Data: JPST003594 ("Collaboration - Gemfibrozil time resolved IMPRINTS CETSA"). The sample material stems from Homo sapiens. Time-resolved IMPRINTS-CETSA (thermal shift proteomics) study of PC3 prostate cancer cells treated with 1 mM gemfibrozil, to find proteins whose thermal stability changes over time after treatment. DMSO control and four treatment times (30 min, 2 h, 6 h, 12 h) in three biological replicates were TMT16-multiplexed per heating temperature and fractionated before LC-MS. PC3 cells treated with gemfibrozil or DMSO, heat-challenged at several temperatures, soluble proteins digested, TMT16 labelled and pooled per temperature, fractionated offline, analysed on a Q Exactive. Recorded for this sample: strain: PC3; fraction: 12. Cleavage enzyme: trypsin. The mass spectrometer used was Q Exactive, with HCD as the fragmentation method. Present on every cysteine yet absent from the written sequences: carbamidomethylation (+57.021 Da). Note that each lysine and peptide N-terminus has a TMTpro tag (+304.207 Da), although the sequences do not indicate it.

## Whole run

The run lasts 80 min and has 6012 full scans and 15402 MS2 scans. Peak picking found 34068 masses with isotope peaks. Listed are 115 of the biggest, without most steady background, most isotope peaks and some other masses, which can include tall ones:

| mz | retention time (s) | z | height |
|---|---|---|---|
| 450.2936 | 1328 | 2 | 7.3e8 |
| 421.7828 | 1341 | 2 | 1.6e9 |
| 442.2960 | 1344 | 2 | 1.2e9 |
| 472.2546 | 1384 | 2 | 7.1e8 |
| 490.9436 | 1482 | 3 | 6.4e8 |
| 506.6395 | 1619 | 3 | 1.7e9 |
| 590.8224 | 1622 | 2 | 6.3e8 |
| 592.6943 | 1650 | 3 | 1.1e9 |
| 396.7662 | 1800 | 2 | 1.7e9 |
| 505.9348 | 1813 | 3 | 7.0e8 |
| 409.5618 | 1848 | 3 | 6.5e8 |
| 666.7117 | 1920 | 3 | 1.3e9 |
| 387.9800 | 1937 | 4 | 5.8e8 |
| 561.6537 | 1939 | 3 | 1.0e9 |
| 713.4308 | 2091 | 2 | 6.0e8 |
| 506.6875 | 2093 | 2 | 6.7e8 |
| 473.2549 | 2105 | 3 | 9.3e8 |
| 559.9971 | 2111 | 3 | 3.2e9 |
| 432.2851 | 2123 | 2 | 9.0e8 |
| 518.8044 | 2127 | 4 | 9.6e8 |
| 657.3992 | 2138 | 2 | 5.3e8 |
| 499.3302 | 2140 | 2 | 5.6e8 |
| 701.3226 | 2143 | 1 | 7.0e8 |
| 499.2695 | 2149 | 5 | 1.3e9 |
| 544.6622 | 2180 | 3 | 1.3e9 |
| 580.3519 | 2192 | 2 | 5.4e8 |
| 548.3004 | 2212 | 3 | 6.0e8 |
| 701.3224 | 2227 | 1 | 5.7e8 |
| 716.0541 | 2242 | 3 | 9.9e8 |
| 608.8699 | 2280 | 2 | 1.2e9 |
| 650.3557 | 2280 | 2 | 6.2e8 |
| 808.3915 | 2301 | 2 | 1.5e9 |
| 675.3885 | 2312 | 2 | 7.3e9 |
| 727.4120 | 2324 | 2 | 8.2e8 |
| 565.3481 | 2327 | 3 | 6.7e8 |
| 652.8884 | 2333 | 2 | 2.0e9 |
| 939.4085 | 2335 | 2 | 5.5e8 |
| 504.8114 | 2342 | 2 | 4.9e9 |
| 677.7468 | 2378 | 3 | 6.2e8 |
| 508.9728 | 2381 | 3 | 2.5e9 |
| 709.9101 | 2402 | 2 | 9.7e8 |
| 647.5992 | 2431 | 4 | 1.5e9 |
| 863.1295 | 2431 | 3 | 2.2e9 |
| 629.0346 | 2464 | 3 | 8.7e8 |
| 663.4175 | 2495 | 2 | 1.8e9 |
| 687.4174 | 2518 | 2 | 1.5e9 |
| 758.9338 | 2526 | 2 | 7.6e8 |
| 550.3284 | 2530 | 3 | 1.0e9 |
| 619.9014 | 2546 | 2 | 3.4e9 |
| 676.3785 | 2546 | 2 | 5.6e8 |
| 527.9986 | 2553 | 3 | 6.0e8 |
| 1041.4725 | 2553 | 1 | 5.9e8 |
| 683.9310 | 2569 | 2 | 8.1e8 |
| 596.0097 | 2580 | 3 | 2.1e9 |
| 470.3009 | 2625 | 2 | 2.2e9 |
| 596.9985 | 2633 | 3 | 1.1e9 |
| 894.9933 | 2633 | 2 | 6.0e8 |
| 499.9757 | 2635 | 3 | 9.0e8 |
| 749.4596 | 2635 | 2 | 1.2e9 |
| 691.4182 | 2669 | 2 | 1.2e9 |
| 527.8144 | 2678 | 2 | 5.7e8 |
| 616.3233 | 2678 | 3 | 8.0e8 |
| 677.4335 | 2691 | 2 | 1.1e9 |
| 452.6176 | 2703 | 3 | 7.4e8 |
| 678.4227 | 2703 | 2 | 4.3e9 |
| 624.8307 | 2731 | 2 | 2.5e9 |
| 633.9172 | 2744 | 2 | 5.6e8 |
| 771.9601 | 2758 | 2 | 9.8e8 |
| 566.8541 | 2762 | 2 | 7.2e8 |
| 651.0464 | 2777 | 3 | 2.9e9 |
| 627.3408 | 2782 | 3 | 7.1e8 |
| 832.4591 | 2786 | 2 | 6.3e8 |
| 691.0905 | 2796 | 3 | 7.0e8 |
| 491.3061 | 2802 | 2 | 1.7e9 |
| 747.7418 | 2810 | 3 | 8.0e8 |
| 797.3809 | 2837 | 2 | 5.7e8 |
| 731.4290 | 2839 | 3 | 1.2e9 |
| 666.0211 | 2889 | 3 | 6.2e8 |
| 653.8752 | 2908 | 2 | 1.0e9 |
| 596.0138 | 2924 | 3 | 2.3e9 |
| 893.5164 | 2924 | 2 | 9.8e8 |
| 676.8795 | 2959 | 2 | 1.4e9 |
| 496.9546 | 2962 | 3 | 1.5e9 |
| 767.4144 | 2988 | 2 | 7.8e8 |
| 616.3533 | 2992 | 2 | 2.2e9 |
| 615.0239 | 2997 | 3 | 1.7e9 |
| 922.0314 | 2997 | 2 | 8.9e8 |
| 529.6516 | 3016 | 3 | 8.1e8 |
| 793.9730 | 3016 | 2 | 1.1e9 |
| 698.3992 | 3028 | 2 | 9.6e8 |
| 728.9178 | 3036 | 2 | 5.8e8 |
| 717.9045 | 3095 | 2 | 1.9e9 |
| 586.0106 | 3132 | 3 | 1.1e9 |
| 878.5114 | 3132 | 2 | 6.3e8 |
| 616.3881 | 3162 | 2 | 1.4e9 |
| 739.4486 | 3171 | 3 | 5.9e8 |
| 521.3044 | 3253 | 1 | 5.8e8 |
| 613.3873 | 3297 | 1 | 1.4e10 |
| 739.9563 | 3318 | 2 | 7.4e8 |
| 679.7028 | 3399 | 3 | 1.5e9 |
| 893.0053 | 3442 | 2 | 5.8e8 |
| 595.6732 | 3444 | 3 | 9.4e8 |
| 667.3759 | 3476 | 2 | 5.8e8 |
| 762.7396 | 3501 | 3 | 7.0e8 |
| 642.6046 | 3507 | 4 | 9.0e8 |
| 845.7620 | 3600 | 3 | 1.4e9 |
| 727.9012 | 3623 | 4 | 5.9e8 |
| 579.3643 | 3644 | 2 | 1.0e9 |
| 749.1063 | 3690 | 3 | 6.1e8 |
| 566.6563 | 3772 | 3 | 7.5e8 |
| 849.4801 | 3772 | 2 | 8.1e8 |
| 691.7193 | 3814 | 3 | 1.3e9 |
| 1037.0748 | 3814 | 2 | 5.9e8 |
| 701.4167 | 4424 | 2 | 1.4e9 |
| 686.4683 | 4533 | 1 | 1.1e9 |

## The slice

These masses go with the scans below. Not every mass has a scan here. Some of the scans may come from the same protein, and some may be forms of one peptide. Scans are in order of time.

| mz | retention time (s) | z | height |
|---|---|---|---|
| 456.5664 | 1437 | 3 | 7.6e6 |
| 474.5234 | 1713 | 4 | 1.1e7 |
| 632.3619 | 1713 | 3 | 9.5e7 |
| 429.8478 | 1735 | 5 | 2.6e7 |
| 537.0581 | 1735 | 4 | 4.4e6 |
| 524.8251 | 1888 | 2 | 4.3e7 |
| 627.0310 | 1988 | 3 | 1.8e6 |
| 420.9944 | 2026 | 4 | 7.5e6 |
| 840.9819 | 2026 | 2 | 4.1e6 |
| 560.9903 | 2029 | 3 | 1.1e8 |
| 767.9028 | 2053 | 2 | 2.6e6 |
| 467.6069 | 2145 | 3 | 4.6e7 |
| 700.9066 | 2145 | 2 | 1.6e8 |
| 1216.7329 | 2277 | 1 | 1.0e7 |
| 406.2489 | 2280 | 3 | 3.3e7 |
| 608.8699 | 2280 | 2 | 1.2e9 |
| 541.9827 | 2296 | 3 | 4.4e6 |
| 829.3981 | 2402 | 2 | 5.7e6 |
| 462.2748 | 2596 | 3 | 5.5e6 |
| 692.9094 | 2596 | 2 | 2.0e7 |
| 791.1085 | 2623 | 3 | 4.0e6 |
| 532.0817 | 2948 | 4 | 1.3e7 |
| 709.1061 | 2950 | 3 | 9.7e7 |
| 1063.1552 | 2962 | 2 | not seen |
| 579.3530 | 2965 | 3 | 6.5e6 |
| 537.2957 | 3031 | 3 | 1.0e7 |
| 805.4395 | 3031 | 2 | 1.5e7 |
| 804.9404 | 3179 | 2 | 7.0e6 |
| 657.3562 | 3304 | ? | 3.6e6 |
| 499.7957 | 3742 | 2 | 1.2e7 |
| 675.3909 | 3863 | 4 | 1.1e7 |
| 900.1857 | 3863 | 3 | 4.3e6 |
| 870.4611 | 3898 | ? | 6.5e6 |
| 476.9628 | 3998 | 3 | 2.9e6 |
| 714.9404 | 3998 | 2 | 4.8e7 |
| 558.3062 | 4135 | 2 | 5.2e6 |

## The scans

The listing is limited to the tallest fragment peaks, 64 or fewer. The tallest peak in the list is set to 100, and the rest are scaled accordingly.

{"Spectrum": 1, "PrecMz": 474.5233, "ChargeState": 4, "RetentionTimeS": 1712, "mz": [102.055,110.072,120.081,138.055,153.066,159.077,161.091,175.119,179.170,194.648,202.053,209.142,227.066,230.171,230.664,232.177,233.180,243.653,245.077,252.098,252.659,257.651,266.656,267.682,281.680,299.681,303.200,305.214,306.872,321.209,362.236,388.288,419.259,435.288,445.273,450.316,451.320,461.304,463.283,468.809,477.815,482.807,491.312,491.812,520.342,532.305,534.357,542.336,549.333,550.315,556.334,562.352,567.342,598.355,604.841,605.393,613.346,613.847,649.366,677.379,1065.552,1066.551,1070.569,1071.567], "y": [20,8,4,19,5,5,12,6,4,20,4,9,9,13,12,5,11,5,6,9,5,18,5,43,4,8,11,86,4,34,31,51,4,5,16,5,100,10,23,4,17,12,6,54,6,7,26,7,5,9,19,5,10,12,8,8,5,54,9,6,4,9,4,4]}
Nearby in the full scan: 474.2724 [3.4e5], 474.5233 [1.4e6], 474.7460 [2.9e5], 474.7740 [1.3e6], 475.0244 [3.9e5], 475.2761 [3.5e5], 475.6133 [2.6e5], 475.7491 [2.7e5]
Candidate: GTSKEDAM(ox)K, near certain
Protein: Acyl-CoA-binding protein (DBI, P07108)
Labelled peaks:
451.320 → y1 +K
598.355 → y2 +M(ox)
299.681 → y2^2
362.236 → b1 +G
463.283 → b2 +T
550.315 → b3 +S
491.812 → b4^2 +K
556.334 → b5^2 +E
613.847 → b6^2 +D
649.366 → b7^2 +A
534.357 → y2-CH4SO
267.682 → y2-CH4SO^2
605.393 → y3-CH4SO
445.273 → b2-H2O
532.305 → b3-H2O
482.807 → b4-H2O^2
604.841 → b6-H2O^2
435.288 → a2
677.379 → int. KED
102.055 → E immonium
305.214 → intact tag

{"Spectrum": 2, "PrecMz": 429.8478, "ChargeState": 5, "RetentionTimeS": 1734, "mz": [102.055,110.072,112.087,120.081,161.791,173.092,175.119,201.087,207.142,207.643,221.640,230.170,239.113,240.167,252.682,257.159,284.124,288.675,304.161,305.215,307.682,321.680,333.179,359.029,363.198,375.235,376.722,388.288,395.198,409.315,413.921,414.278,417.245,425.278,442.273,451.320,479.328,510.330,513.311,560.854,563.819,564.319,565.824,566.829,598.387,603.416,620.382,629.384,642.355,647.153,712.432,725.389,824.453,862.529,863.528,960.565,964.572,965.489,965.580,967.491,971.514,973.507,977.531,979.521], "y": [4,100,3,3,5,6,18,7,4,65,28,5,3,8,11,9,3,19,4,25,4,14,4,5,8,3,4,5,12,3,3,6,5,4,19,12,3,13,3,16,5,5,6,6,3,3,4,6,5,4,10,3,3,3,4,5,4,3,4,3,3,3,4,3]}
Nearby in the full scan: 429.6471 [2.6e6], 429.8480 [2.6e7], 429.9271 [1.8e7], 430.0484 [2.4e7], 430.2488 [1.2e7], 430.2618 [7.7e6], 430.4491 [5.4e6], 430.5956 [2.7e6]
Candidate: HAEM(ox)VHTGLKLER, near certain
Protein: Adenylyl cyclase-associated protein 1 (CAP1, Q01518)
Labelled peaks:
175.119 → y1 +R
304.161 → y2 +E
417.245 → y3 +L
425.278 → y4^2 +K
510.330 → y6^2 +GL
560.854 → y7^2 +T
629.384 → y8^2 +H
442.273 → b1 +H
221.640 → b1^2
513.311 → b2 +A
257.159 → b2^2
642.355 → b3 +E
321.680 → b3^2
395.198 → b4^2 +M(ox)
620.382 → y8-H2O^2
725.389 → b4-CH4SO
977.531 → b12-NH3^2
414.278 → a1
173.092 → int. AE-CO
201.087 → int. AE
239.113 → int. HT
603.416 → int. GLK
102.055 → E immonium
110.072 → H immonium
112.087 → R-NH3 immonium
305.215 → intact tag

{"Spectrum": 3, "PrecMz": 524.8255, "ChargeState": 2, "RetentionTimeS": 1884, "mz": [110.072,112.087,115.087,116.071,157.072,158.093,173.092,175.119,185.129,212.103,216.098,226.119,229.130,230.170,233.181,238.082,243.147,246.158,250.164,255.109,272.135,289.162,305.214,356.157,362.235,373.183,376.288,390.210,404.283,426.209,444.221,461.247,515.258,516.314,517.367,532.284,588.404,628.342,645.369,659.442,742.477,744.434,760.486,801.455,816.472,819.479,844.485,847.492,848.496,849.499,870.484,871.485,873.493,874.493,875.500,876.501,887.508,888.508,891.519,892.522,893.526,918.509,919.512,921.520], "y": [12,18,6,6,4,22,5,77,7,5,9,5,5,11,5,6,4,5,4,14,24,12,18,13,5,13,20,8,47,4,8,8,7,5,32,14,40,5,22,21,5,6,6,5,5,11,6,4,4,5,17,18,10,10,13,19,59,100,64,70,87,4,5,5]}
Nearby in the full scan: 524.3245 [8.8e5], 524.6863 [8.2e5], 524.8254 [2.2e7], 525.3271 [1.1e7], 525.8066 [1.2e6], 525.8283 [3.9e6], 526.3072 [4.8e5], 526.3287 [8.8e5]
Candidate: VIAATNR, near certain
Protein: 26S proteasome regulatory subunit 6A (PSMC3, P17980)
Labelled peaks:
175.119 → y1 +R
289.162 → y2 +N
390.210 → y3 +T
461.247 → y4 +A
532.284 → y5 +A
645.369 → y6 +I
404.283 → b1 +V
517.367 → b2 +I
588.404 → b3 +A
659.442 → b4 +A
760.486 → b5 +T
158.093 → y1-NH3
272.135 → y2-NH3
373.183 → y3-NH3
444.221 → y4-NH3
515.258 → y5-NH3
628.342 → y6-NH3
742.477 → b5-H2O
376.288 → a1
516.314 → precursor-NH3^2
112.087 → R-NH3 immonium
305.214 → intact tag

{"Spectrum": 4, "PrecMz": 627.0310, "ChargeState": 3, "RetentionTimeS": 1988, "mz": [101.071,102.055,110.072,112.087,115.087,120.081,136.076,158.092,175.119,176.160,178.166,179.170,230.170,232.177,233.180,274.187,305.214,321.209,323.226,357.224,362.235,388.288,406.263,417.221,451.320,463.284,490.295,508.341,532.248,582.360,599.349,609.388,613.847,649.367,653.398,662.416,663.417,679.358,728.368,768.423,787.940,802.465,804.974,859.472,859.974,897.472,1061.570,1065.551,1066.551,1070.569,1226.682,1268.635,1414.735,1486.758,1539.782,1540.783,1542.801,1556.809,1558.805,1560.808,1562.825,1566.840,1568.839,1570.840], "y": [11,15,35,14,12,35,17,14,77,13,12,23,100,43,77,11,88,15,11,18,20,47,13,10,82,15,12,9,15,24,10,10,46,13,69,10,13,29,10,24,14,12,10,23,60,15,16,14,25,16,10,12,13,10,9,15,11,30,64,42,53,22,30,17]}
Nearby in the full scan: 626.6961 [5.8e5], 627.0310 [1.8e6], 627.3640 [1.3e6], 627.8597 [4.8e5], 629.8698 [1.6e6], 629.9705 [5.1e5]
Relative to scan 1, this peptide measures about 15.99 Da lighter. Recurring here: that scan's b1, b2, b6^2, b7^2 and y1. Shifted by that mass: that scan's y2 to 582.360.
Candidate: GTSKEDAMK, near certain
Protein: Acyl-CoA-binding protein (DBI, P07108)
Labelled peaks:
451.320 → y1 +K
582.360 → y2 +M
653.398 → y3 +A
768.423 → y4 +D
897.472 → y5 +E
362.235 → b1 +G
463.284 → b2 +T
1226.682 → b6
613.847 → b6^2
649.367 → b7^2 +A
102.055 → E immonium
305.214 → intact tag

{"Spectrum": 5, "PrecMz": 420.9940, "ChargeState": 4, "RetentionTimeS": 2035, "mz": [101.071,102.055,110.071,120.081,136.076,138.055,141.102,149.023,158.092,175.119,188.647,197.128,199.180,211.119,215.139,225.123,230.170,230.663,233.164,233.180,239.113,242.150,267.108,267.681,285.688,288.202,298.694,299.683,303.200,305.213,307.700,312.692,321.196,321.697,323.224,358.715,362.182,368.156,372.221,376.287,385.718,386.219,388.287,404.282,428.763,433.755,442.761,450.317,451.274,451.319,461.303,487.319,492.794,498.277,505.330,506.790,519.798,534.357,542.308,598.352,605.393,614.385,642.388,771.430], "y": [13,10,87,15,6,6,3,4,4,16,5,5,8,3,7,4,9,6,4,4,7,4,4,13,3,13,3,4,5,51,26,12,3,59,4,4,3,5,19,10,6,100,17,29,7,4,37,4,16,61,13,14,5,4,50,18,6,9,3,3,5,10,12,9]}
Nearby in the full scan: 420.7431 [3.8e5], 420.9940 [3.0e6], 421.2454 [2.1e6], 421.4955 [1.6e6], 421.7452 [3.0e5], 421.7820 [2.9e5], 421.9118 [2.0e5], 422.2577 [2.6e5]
Candidate: VTHELQAM(ox)K, near certain
Protein: 26S proteasome regulatory subunit 6A (PSMC3, P17980)
Labelled peaks:
451.319 → y1 +K
598.352 → y2 +M(ox)
299.683 → y2^2
404.282 → b1 +V
505.330 → b2 +T
642.388 → b3 +H
321.697 → b3^2
771.430 → b4 +E
386.219 → b4^2
442.761 → b5^2 +L
506.790 → b6^2 +Q
542.308 → b7^2 +A
534.357 → y2-CH4SO
267.681 → y2-CH4SO^2
605.393 → y3-CH4SO
487.319 → b2-H2O
312.692 → b3-H2O^2
433.755 → b5-H2O^2
498.277 → b6-NH3^2
376.287 → a1
211.119 → int. TH-CO
239.113 → int. TH
242.150 → int. LQ
267.108 → int. HE
368.156 → int. THE
101.071 → Q immonium
102.055 → E immonium
110.071 → H immonium
305.213 → intact tag

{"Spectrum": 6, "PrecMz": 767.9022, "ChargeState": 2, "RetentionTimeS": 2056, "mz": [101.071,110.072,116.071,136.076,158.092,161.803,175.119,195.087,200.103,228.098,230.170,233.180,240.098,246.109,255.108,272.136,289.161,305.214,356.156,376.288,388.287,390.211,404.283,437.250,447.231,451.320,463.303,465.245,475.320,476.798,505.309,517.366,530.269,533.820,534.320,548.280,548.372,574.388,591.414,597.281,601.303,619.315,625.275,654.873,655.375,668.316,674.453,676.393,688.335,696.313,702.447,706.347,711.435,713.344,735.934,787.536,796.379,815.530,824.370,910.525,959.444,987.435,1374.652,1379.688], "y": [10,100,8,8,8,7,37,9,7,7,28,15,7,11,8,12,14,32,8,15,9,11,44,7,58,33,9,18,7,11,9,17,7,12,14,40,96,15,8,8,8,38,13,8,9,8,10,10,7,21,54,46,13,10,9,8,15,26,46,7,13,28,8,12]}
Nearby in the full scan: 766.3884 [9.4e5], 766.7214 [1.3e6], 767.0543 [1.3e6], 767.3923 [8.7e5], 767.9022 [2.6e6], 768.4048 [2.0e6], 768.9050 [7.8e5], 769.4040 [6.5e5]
Candidate: CCAQYPK, near certain
Protein: Cx9C motif-containing protein 4 (CMC4, P56277)
Labelled peaks:
451.320 → y1 +K
548.372 → y2 +P
711.435 → y3 +Y
910.525 → y5 +AQ
465.245 → b1 +C
625.275 → b2 +C
696.313 → b3 +A
824.370 → b4 +Q
987.435 → b5 +Y
437.250 → a1
597.281 → a2
668.316 → a3
796.379 → a4
959.444 → a5
101.071 → Q immonium
136.076 → Y immonium
305.214 → intact tag

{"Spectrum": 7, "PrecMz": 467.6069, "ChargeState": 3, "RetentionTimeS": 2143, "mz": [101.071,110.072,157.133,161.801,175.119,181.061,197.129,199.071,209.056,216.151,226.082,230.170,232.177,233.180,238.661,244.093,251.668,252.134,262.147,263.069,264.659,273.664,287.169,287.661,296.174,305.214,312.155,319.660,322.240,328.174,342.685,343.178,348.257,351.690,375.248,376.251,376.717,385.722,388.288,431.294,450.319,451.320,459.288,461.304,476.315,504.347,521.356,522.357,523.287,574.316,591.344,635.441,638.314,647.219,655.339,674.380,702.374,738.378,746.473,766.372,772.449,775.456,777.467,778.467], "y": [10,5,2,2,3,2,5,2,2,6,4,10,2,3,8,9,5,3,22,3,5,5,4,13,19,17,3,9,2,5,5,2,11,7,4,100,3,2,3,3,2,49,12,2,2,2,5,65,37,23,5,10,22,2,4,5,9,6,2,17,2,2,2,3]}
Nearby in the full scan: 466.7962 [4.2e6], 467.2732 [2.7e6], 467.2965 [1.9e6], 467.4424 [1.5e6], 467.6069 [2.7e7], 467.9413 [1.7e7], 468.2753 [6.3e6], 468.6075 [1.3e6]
Candidate: AM(ox)DQLAK, near certain
Protein: Adipogenesis regulatory factor (ADIRF, Q15847)
Labelled peaks:
451.320 → y1 +K
522.357 → y2 +A
635.441 → y3 +L
376.251 → b1 +A
523.287 → b2 +M(ox)
638.314 → b3 +D
766.372 → b4 +Q
504.347 → y2-H2O
746.473 → y4-NH3
459.288 → b2-CH4SO
574.316 → b3-CH4SO
702.374 → b4-CH4SO
348.257 → a1
738.378 → a4
244.093 → int. DQ
263.069 → int. M(ox)D
101.071 → Q immonium
305.214 → intact tag

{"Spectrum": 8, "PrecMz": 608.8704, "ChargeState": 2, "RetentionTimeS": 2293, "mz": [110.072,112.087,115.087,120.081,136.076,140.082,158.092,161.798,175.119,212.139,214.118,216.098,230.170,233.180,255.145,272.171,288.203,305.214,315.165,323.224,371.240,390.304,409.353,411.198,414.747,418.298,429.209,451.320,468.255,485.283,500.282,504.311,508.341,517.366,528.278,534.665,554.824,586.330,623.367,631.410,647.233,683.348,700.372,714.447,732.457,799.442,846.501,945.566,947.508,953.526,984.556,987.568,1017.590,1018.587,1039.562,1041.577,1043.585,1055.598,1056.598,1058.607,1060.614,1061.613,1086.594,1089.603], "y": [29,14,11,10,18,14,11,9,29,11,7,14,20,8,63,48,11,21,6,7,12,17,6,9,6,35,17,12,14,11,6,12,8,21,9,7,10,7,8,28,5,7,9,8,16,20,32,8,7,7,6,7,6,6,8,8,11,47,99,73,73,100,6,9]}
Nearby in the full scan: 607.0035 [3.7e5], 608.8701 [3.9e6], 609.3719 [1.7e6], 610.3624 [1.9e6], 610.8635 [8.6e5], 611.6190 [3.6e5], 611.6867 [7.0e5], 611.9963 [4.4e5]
Candidate: IVNTNVPR, near certain
Protein: Macrophage migration inhibitory factor (MIF, P14174)
Labelled peaks:
175.119 → y1 +R
272.171 → y2 +P
371.240 → y3 +V
485.283 → y4 +N
586.330 → y5 +T
700.372 → y6 +N
799.442 → y7 +V
418.298 → b1 +I
517.366 → b2 +V
631.410 → b3 +N
732.457 → b4 +T
846.501 → b5 +N
945.566 → b6 +V
158.092 → y1-NH3
255.145 → y2-NH3
468.255 → y4-NH3
683.348 → y6-NH3
714.447 → b4-H2O
390.304 → a1
315.165 → int. VNT
429.209 → int. VNTN
112.087 → R-NH3 immonium
305.214 → intact tag

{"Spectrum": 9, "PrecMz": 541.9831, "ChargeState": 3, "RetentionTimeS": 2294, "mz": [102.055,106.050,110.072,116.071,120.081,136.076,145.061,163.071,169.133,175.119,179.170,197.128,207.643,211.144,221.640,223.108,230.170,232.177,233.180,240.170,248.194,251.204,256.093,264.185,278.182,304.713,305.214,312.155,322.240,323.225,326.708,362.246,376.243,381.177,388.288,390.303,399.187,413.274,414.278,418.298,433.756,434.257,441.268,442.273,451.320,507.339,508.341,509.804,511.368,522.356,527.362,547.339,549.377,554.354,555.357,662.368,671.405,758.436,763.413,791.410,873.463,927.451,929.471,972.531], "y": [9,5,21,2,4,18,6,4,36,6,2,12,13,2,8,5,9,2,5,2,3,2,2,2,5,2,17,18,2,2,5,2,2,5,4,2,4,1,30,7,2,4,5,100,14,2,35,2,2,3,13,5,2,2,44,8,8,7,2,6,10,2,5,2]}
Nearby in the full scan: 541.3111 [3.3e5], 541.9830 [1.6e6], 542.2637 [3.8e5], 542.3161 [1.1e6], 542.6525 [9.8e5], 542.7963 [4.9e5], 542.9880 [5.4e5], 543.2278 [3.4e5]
Candidate: HIPVDSYGK, near certain
Protein: GDP-fucose protein O-fucosyltransferase 4 (FUT11, Q495W5)
Labelled peaks:
451.320 → y1 +K
508.341 → y2 +G
671.405 → y3 +Y
758.436 → y4 +S
873.463 → y5 +D
972.531 → y6 +V
442.273 → b1 +H
221.640 → b1^2
555.357 → b2 +I
278.182 → b2^2
326.708 → b3^2 +P
376.243 → b4^2 +V
433.756 → b5^2 +D
414.278 → a1
527.362 → a2
169.133 → int. PV-CO
197.128 → int. PV
211.144 → int. IP
312.155 → int. PVD
399.187 → int. PVDS
110.072 → H immonium
136.076 → Y immonium
305.214 → intact tag

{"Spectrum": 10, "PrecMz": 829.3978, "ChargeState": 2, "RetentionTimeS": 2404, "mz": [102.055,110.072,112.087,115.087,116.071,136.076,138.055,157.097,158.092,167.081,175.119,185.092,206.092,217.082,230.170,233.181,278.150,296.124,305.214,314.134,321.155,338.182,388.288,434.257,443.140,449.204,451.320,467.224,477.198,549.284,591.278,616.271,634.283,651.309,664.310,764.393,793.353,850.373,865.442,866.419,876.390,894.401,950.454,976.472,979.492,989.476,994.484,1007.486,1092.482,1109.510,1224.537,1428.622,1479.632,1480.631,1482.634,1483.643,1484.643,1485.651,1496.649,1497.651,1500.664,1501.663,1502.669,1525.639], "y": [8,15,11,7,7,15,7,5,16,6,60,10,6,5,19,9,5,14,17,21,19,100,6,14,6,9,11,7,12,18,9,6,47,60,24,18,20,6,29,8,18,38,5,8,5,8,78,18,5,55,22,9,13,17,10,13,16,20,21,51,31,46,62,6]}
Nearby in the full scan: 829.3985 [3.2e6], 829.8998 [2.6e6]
Candidate: EDDETIPSEYR, near certain
Protein: Calpastatin (CAST, P20810)
Labelled peaks:
175.119 → y1 +R
338.182 → y2 +Y
467.224 → y3 +E
651.309 → y5 +PS
764.393 → y6 +I
865.442 → y7 +T
994.484 → y8 +E
1109.510 → y9 +D
1224.537 → y10 +D
434.257 → b1 +E
549.284 → b2 +D
664.310 → b3 +D
793.353 → b4 +E
894.401 → b5 +T
1007.486 → b6 +I
158.092 → y1-NH3
321.155 → y2-NH3
634.283 → y5-NH3
976.472 → y8-H2O
1092.482 → y9-NH3
876.390 → b5-H2O
989.476 → b6-H2O
979.492 → a6
157.097 → int. PS-CO
167.081 → int. PS-H2O
185.092 → int. PS
217.082 → int. SE
296.124 → int. PSE-H2O
314.134 → int. PSE
477.198 → int. PSEY
102.055 → E immonium
112.087 → R-NH3 immonium
136.076 → Y immonium
305.214 → intact tag

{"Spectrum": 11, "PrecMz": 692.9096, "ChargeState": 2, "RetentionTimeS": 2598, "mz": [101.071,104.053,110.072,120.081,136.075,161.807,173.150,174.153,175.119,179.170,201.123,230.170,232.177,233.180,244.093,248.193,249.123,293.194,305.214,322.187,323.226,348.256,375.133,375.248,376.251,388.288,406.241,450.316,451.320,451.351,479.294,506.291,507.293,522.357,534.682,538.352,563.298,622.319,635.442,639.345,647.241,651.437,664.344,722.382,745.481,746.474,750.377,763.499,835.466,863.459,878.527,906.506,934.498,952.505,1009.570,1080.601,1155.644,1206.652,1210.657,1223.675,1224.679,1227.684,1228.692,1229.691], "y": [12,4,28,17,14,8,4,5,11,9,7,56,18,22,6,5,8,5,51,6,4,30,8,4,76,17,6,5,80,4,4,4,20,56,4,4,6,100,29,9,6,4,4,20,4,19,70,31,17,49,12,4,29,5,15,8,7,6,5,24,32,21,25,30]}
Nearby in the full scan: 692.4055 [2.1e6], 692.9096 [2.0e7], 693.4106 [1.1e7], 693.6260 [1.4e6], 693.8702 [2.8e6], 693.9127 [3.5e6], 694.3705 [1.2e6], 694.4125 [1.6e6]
Relative to scan 7, this peptide measures about 15.99 Da lighter. Recurring here: that scan's b1, y1, y2 and y3. Shifted by that mass: that scan's b2 to 507.293, b3 to 622.319, b4 to 750.377.
Candidate: AMDQLAK, near certain
Protein: Adipogenesis regulatory factor (ADIRF, Q15847)
Labelled peaks:
451.320 → y1 +K
522.357 → y2 +A
635.442 → y3 +L
763.499 → y4 +Q
878.527 → y5 +D
1009.570 → y6 +M
376.251 → b1 +A
507.293 → b2 +M
622.319 → b3 +D
750.377 → b4 +Q
863.459 → b5 +L
934.498 → b6 +A
746.474 → y4-NH3
348.256 → a1
479.294 → a2
722.382 → a4
835.466 → a5
906.506 → a6
244.093 → int. DQ
375.133 → int. MDQ
101.071 → Q immonium
104.053 → M immonium
305.214 → intact tag

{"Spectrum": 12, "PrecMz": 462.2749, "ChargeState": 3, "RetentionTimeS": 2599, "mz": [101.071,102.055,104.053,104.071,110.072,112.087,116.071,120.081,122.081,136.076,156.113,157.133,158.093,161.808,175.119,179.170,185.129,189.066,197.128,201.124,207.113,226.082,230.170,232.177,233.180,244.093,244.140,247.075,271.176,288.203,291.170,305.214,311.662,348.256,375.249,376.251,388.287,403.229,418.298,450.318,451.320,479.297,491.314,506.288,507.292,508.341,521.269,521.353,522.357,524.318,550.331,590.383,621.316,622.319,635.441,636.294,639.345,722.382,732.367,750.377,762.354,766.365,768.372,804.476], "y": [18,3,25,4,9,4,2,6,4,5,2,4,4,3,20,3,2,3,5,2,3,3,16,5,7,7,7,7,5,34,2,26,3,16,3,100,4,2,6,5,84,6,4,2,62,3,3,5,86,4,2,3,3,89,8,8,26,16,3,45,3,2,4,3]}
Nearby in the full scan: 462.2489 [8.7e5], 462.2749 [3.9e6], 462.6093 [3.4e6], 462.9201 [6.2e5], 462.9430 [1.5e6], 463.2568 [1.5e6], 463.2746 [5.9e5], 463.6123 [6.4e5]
The same neutral mass as scan 11, at another charge and at about the same time. Shared peaks include that scan's b1, b2, b3, b4, y1, y2 and y3.
Candidate: AMDQLAK, near certain
Protein: Adipogenesis regulatory factor (ADIRF, Q15847)
Labelled peaks:
451.320 → y1 +K
522.357 → y2 +A
635.441 → y3 +L
376.251 → b1 +A
507.292 → b2 +M
622.319 → b3 +D
750.377 → b4 +Q
732.367 → b4-H2O
348.256 → a1
479.297 → a2
722.382 → a4
157.133 → int. LA-CO
185.129 → int. LA
244.093 → int. DQ
247.075 → int. MD
101.071 → Q immonium
104.053 → M immonium
305.214 → intact tag

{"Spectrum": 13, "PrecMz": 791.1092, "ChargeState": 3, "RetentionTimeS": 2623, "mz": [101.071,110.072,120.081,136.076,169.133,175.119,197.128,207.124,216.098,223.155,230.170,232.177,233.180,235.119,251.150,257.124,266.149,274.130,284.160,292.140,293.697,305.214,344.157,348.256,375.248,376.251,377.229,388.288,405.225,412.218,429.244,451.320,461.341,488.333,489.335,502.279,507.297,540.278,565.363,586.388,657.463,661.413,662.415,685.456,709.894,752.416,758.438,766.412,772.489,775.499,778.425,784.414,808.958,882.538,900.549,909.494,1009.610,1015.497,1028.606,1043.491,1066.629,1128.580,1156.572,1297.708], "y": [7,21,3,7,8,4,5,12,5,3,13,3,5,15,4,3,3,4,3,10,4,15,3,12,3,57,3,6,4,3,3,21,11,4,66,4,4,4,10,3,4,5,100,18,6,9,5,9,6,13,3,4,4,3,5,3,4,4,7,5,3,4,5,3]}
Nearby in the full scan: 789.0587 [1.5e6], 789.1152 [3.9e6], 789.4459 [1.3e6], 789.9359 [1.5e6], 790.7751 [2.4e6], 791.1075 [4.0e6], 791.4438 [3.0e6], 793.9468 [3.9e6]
Candidate: AIPVSQQM(ox)EGPHLPNK picked at isotope +1, near certain
Protein: Calpastatin (CAST, P20810)
Labelled peaks:
451.320 → y1 +K
565.363 → y2 +N
662.415 → y3 +P
775.499 → y4 +L
1009.610 → y6 +PH
1066.629 → y7 +G
376.251 → b1 +A
489.335 → b2 +I
586.388 → b3 +P
685.456 → b4 +V
772.489 → b5 +S
900.549 → b6 +Q
1028.606 → b7 +Q
882.538 → b6-H2O
1297.708 → b10-CH4SO
348.256 → a1
461.341 → a2
657.463 → a4
169.133 → int. PV-CO
197.128 → int. PV
207.124 → int. PH-CO
216.098 → int. SQ
223.155 → int. HL-CO
235.119 → int. PH
251.150 → int. HL
257.124 → int. QQ
266.149 → int. PVS-H2O
284.160 → int. PVS
292.140 → int. GPH
344.157 → int. SQQ
405.225 → int. GPHL
412.218 → int. PVSQ
540.278 → int. PVSQQ
101.071 → Q immonium
110.072 → H immonium
305.214 → intact tag

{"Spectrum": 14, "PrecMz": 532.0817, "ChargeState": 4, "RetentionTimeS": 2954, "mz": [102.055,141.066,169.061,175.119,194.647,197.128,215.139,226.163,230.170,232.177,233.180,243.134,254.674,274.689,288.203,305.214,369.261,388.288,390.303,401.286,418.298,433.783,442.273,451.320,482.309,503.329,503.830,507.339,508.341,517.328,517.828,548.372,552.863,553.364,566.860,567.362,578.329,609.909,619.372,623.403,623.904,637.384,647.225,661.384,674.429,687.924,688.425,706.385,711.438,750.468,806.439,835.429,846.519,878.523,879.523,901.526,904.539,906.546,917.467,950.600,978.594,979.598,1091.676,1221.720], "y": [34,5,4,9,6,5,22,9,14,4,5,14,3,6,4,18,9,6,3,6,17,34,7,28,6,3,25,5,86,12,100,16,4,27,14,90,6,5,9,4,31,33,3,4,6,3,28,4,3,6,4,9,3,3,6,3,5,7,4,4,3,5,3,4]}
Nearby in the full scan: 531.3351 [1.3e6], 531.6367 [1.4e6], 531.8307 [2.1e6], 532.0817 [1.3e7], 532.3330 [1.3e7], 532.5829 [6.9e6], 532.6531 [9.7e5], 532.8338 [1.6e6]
Candidate: KEPAVLELEGK, near certain
Protein: Adenylyl cyclase-associated protein 1 (CAP1, Q01518)
Labelled peaks:
451.320 → y1 +K
226.163 → y1^2
508.341 → y2 +G
254.674 → y2^2
637.384 → y3 +E
750.468 → y4 +L
369.261 → b1^2 +K
433.783 → b2^2 +E
482.309 → b3^2 +P
517.828 → b4^2 +A
567.362 → b5^2 +V
623.904 → b6^2 +L
688.425 → b7^2 +E
619.372 → y3-H2O
215.139 → int. LE-CO
243.134 → int. LE
102.055 → E immonium
305.214 → intact tag

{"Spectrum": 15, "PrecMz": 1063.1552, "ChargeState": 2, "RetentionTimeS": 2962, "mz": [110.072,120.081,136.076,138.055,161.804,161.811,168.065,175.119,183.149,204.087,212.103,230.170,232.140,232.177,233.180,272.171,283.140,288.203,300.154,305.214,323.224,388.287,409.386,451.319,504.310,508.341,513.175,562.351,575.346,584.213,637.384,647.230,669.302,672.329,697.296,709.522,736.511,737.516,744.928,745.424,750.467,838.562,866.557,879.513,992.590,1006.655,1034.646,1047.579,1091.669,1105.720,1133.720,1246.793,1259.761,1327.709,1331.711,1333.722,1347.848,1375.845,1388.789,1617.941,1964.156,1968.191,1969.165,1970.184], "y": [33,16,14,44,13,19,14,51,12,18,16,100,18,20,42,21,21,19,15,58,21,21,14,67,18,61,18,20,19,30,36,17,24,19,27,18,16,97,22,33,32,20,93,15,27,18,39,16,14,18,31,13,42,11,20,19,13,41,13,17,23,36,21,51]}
The same neutral mass as scan 14, in a different charge state and at about the same time. Shared peaks include that scan's y1, y2, y3 and y4.
Candidate: KEPAVLELEGK, near certain
Protein: Adenylyl cyclase-associated protein 1 (CAP1, Q01518)
Labelled peaks:
451.319 → y1 +K
508.341 → y2 +G
637.384 → y3 +E
750.467 → y4 +L
879.513 → y5 +E
992.590 → y6 +L
1091.669 → y7 +V
1259.761 → y9 +PA
1388.789 → y10 +E
737.516 → b1 +K
866.557 → b2 +E
1034.646 → b4 +PA
1133.720 → b5 +V
1246.793 → b6 +L
1375.845 → b7 +E
709.522 → a1
838.562 → a2
1006.655 → a4
1105.720 → a5
1347.848 → a7
300.154 → int. LEG
305.214 → intact tag

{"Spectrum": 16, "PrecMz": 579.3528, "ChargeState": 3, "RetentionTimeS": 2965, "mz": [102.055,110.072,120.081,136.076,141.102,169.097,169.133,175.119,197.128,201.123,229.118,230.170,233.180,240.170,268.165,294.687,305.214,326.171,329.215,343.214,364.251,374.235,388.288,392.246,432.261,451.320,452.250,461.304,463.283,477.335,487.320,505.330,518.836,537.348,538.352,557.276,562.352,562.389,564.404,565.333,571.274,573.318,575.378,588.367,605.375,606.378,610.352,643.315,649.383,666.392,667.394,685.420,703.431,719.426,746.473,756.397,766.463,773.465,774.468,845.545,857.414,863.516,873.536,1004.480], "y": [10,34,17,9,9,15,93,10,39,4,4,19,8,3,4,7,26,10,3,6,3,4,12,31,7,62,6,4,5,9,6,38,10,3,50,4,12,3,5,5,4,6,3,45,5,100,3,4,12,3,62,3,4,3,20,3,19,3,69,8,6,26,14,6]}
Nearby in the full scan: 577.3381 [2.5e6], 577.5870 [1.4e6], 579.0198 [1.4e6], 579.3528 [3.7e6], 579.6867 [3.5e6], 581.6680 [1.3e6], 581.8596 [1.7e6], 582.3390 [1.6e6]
Candidate: SLTPAVPVESK, near certain
Protein: Calpastatin (CAST, P20810)
Labelled peaks:
451.320 → y1 +K
538.352 → y2 +S
667.394 → y3 +E
766.463 → y4 +V
863.516 → y5 +P
432.261 → y5^2
392.246 → b1 +S
505.330 → b2 +L
606.378 → b3 +T
703.431 → b4 +P
774.468 → b5 +A
873.536 → b6 +V
649.383 → y3-H2O
487.320 → b2-H2O
588.367 → b3-H2O
685.420 → b4-H2O
364.251 → a1
477.335 → a2
746.473 → a5
845.545 → a6
141.102 → int. PA-CO
169.097 → int. PA
169.133 → int. VP-CO
197.128 → int. VP
201.123 → int. VE-CO
229.118 → int. VE
268.165 → int. PAV
326.171 → int. PVE
102.055 → E immonium
305.214 → intact tag

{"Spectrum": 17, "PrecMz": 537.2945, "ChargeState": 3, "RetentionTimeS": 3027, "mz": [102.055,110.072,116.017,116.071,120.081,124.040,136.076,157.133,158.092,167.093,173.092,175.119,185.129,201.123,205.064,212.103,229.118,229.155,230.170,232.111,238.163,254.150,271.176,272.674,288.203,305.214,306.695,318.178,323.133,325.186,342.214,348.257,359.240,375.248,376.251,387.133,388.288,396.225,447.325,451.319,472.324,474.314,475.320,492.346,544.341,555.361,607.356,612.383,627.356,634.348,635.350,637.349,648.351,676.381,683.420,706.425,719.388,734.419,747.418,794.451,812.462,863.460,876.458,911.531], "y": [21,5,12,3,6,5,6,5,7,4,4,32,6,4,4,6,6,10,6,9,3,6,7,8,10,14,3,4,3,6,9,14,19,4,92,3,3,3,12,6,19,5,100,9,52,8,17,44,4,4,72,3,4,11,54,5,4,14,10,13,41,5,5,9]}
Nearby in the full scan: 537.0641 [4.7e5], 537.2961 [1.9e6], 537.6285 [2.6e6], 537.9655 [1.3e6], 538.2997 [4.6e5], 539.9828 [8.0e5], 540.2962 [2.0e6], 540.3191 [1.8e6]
Candidate: AVCVEAGM(ox)IALR, near certain
Protein: 26S proteasome regulatory subunit 6A (PSMC3, P17980)
Labelled peaks:
175.119 → y1 +R
288.203 → y2 +L
359.240 → y3 +A
472.324 → y4 +I
676.381 → y6 +GM(ox)
747.418 → y7 +A
876.458 → y8 +E
376.251 → b1 +A
475.320 → b2 +V
635.350 → b3 +C
734.419 → b4 +V
863.460 → b5 +E
158.092 → y1-NH3
271.176 → y2-NH3
342.214 → y3-NH3
555.361 → y5-CH4SO
612.383 → y6-CH4SO
683.420 → y7-CH4SO
812.462 → y8-CH4SO
911.531 → y9-CH4SO
348.257 → a1
447.325 → a2
607.356 → a3
706.425 → a4
157.133 → int. IA-CO
185.129 → int. IA
201.123 → int. VE-CO
205.064 → int. GM(ox)
229.118 → int. VE
102.055 → E immonium
305.214 → intact tag

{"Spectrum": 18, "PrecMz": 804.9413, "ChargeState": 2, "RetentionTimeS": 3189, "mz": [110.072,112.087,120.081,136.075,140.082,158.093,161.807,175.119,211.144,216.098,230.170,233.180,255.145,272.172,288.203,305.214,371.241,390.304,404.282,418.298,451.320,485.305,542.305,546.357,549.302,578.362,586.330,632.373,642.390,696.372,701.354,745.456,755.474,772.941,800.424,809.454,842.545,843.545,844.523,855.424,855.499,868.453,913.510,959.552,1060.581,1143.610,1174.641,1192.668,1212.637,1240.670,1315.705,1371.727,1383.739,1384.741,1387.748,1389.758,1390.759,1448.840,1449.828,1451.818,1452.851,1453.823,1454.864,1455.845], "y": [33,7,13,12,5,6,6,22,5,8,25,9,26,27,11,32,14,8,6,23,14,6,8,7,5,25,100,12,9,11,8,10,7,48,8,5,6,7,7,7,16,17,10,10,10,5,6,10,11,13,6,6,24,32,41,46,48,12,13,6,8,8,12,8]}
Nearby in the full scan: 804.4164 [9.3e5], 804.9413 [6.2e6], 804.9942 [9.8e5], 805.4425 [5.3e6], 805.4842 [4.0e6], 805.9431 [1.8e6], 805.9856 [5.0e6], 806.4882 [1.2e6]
Compared with scan 8, the neutral mass is about 392.14 Da heavier. The peaks in common include that scan's y1, y2, y3 and y5.
Candidate: PM(ox)FIVN(deam)TNVPR, very likely
Protein: Macrophage migration inhibitory factor (MIF, P14174)
Labelled peaks:
175.119 → y1 +R
272.172 → y2 +P
371.241 → y3 +V
586.330 → y5 +TN
701.354 → y6 +N(deam)
800.424 → y7 +V
913.510 → y8 +I
1060.581 → y9 +F
549.302 → b2 +PM(ox)
696.372 → b3 +F
809.454 → b4 +I
158.093 → y1-NH3
255.145 → y2-NH3
1143.610 → y10-CH4SO
485.305 → b2-CH4SO
632.373 → b3-CH4SO
745.456 → b4-CH4SO
844.523 → b5-CH4SO
959.552 → b6-CH4SO
1174.641 → b8-CH4SO
772.941 → precursor-CH4SO^2
112.087 → R-NH3 immonium
120.081 → F immonium
305.214 → intact tag

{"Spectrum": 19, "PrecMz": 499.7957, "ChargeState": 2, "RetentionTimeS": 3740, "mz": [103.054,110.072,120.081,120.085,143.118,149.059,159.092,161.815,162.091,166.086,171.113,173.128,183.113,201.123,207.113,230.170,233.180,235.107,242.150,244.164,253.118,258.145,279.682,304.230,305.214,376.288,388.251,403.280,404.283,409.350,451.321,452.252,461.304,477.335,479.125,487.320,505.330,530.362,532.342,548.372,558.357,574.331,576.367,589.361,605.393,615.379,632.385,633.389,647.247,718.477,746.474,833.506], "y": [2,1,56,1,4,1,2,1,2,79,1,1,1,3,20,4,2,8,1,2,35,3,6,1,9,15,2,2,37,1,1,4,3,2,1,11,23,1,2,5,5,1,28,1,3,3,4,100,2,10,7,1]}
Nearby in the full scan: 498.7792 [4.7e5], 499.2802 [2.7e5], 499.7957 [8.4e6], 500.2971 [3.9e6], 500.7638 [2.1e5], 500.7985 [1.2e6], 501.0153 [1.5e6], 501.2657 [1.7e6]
Candidate: VTAGISF, near certain
Protein: Serine protease HTRA2, mitochondrial (HTRA2, O43464) (or a close relative)
Labelled peaks:
166.086 → y1 +F
253.118 → y2 +S
404.283 → b1 +V
505.330 → b2 +T
576.367 → b3 +A
633.389 → b4 +G
746.474 → b5 +I
833.506 → b6 +S
235.107 → y2-H2O
487.320 → b2-H2O
558.357 → b3-H2O
615.379 → b4-H2O
376.288 → a1
477.335 → a2
548.372 → a3
605.393 → a4
718.477 → a5
143.118 → int. GI-CO
171.113 → int. GI
173.128 → int. IS-CO
183.113 → int. IS-H2O
201.123 → int. IS
242.150 → int. AGI
258.145 → int. GIS
120.081 → F immonium
305.214 → intact tag

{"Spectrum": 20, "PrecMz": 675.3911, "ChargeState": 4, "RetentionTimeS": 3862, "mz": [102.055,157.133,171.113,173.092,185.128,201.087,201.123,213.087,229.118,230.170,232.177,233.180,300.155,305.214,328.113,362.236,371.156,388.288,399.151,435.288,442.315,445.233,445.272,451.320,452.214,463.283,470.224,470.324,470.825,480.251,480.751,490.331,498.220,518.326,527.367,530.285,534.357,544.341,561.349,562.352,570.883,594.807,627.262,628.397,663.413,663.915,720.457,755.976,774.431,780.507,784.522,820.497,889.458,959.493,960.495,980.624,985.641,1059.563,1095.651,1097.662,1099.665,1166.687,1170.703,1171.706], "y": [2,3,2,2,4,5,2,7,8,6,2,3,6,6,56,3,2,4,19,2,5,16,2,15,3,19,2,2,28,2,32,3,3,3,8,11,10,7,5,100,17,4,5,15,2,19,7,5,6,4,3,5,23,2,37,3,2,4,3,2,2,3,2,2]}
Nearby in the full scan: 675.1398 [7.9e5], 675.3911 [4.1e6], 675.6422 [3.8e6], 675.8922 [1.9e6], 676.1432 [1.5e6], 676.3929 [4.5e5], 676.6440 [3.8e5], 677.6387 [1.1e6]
Candidate: GTVPDDAVEALADSLGKK, near certain
Protein: Calpastatin (CAST, P20810)
Labelled peaks:
451.320 → y1 +K
442.315 → y2^2 +K
470.825 → y3^2 +G
527.367 → y4^2 +L
570.883 → y5^2 +S
628.397 → y6^2 +D
663.915 → y7^2 +A
720.457 → y8^2 +L
755.976 → y9^2 +A
820.497 → y10^2 +E
362.236 → b1 +G
463.283 → b2 +T
562.352 → b3 +V
774.431 → b5 +PD
889.458 → b6 +D
960.495 → b7 +A
1059.563 → b8 +V
445.272 → b2-H2O
544.341 → b3-H2O
435.288 → a2
534.357 → a3
157.133 → int. AL-CO
171.113 → int. AV
173.092 → int. EA-CO
185.128 → int. AL
201.087 → int. EA
201.123 → int. TV
213.087 → int. PD
229.118 → int. VE
300.155 → int. AVE
328.113 → int. PDD
399.151 → int. PDDA
490.331 → int. GK
498.220 → int. PDDAV
627.262 → int. PDDAVE
102.055 → E immonium
305.214 → intact tag

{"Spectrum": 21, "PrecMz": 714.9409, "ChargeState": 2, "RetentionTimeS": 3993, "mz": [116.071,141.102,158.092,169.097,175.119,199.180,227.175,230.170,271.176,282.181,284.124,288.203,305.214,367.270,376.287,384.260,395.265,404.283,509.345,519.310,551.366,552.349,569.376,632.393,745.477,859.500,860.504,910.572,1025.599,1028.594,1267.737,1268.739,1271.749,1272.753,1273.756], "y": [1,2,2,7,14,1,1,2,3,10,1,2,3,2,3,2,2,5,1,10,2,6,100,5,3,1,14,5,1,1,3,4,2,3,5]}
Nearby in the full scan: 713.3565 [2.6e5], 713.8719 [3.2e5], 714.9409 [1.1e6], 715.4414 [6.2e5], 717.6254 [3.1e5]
Candidate: VDILDPALLR, near certain
Protein: 26S proteasome regulatory subunit 6A (PSMC3, P17980)
Labelled peaks:
175.119 → y1 +R
288.203 → y2 +L
569.376 → y5 +PAL
910.572 → y8 +ILD
1025.599 → y9 +D
404.283 → b1 +V
519.310 → b2 +D
632.393 → b3 +I
745.477 → b4 +L
860.504 → b5 +D
1028.594 → b7 +PA
158.092 → y1-NH3
271.176 → y2-NH3
384.260 → y3-NH3
552.349 → y5-NH3
376.287 → a1
141.102 → int. PA-CO
169.097 → int. PA
199.180 → int. IL-CO
227.175 → int. IL
282.181 → int. PAL
284.124 → int. DPA
395.265 → int. PALL
305.214 → intact tag

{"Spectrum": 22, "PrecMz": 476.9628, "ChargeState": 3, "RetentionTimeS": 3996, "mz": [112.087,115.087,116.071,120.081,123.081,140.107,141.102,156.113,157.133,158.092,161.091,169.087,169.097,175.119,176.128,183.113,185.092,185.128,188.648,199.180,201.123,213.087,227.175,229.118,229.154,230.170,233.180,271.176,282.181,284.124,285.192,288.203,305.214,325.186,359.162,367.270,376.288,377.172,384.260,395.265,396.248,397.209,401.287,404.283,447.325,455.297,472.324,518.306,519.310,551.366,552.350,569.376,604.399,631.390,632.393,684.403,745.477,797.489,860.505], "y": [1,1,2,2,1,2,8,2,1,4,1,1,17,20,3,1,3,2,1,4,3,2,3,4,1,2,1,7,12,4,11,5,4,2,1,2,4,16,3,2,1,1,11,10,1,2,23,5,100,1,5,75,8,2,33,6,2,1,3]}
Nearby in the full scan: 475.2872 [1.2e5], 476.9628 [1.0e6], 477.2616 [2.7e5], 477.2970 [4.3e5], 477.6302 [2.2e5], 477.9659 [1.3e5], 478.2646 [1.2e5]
Same neutral mass as scan 21, in a different charge state and at about the same time. Shared peaks include that scan's b1, b2, b3, b4, b5, y1, y2 and y5.
Candidate: VDILDPALLR, near certain
Protein: 26S proteasome regulatory subunit 6A (PSMC3, P17980)
Labelled peaks:
175.119 → y1 +R
288.203 → y2 +L
401.287 → y3 +L
472.324 → y4 +A
569.376 → y5 +P
285.192 → y5^2
684.403 → y6 +D
797.489 → y7 +L
404.283 → b1 +V
519.310 → b2 +D
632.393 → b3 +I
745.477 → b4 +L
860.505 → b5 +D
158.092 → y1-NH3
271.176 → y2-NH3
384.260 → y3-NH3
455.297 → y4-NH3
552.350 → y5-NH3
376.288 → a1
604.399 → a3
141.102 → int. PA-CO
157.133 → int. AL-CO
169.097 → int. PA
185.092 → int. DP-CO
185.128 → int. AL
199.180 → int. IL-CO
201.123 → int. DI-CO
213.087 → int. DP
227.175 → int. IL
229.118 → int. DI
282.181 → int. PAL
284.124 → int. DPA
395.265 → int. PALL
397.209 → int. LDPA
112.087 → R-NH3 immonium
305.214 → intact tag

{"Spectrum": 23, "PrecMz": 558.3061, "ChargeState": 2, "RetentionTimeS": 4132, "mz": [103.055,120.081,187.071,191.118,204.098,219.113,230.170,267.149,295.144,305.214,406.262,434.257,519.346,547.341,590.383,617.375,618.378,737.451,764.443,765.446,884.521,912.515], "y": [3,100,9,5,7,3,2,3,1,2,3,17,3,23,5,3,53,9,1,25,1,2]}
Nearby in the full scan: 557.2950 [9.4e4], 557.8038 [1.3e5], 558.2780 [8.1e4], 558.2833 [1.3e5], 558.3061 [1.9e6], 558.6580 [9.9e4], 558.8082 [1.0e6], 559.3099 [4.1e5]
Candidate: ELAFFAN, very likely
Protein: Isocitrate dehydrogenase [NADP] cytoplasmic (IDH1, O75874)
Labelled peaks:
204.098 → y2 +AN
434.257 → b1 +E
547.341 → b2 +L
618.378 → b3 +A
765.446 → b4 +F
912.515 → b5 +F
187.071 → y2-NH3
406.262 → a1
519.346 → a2
590.383 → a3
737.451 → a4
884.521 → a5
191.118 → int. AF-CO
219.113 → int. AF
267.149 → int. FF-CO
295.144 → int. FF
120.081 → F immonium
305.214 → intact tag

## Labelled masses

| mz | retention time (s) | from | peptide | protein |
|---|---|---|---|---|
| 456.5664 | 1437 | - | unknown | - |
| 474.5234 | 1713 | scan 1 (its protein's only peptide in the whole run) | GTSKEDAM(ox)K | DBI (rests on one peptide) |
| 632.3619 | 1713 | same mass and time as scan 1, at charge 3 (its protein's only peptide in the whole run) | GTSKEDAM(ox)K | DBI (rests on one peptide) |
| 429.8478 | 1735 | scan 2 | HAEM(ox)VHTGLKLER | CAP1 |
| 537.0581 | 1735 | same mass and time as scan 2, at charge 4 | HAEM(ox)VHTGLKLER | CAP1 |
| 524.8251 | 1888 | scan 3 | VIAATNR | PSMC3 |
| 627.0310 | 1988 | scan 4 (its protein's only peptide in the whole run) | GTSKEDAMK | DBI (rests on one peptide) |
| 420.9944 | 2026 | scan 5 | VTHELQAM(ox)K | PSMC3 |
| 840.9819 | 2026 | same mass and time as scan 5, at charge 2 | VTHELQAM(ox)K | PSMC3 |
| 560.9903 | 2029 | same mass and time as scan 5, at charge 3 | VTHELQAM(ox)K | PSMC3 |
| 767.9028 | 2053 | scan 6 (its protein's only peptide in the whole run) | CCAQYPK | CMC4 (rests on one peptide) |
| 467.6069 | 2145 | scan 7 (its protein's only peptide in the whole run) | AM(ox)DQLAK | ADIRF (rests on one peptide) |
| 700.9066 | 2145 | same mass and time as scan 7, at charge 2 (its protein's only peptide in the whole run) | AM(ox)DQLAK | ADIRF (rests on one peptide) |
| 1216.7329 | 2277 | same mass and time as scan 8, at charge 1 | IVNTNVPR | MIF |
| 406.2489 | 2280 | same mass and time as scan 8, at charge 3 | IVNTNVPR | MIF |
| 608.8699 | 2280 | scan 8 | IVNTNVPR | MIF |
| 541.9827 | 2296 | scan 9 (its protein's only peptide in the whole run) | HIPVDSYGK | FUT11 (rests on one peptide) |
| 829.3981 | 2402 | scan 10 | EDDETIPSEYR | CAST |
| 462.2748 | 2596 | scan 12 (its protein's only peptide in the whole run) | AMDQLAK | ADIRF (rests on one peptide) |
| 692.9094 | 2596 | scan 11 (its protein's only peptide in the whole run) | AMDQLAK | ADIRF (rests on one peptide) |
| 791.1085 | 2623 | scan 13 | AIPVSQQM(ox)EGPHLPNK picked at isotope +1 | CAST |
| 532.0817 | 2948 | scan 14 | KEPAVLELEGK | CAP1 |
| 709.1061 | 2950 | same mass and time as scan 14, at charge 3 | KEPAVLELEGK | CAP1 |
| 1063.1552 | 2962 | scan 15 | KEPAVLELEGK | CAP1 |
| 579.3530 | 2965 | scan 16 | SLTPAVPVESK | CAST |
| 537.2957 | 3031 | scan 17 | AVCVEAGM(ox)IALR | PSMC3 |
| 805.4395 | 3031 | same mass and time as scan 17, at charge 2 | AVCVEAGM(ox)IALR | PSMC3 |
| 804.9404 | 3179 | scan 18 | PM(ox)FIVN(deam)TNVPR | MIF |
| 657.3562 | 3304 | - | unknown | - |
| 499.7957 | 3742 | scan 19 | VTAGISF | HTRA2 (or a close relative) |
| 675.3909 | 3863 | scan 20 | GTVPDDAVEALADSLGKK | CAST |
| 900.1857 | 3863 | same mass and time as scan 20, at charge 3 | GTVPDDAVEALADSLGKK | CAST |
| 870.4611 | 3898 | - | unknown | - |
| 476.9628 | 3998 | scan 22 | VDILDPALLR | PSMC3 |
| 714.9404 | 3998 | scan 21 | VDILDPALLR | PSMC3 |
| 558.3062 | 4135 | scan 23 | ELAFFAN | IDH1 |

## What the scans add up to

- Scans 2, 14 and 15: 2 peptides of Adenylyl cyclase-associated protein 1 (CAP1, Q01518). These scans cover residues 72-84 and 317-327 of its 475 residues.
- Scans 3, 5, 17, 21 and 22: 4 peptides of 26S proteasome regulatory subunit 6A (PSMC3, P17980). These scans cover residues 62-70, 328-344 and 398-409 of its 439 residues.
- Scans 8 and 18: 2 peptides of Macrophage migration inhibitory factor (MIF, P14174). These scans cover residues 2-12 of its 115 residues.
- Scans 10, 13, 16 and 20: 4 peptides of Calpastatin (CAST, P20810). These scans cover residues 8-23, 133-143, 330-340 and 427-444 of its 708 residues.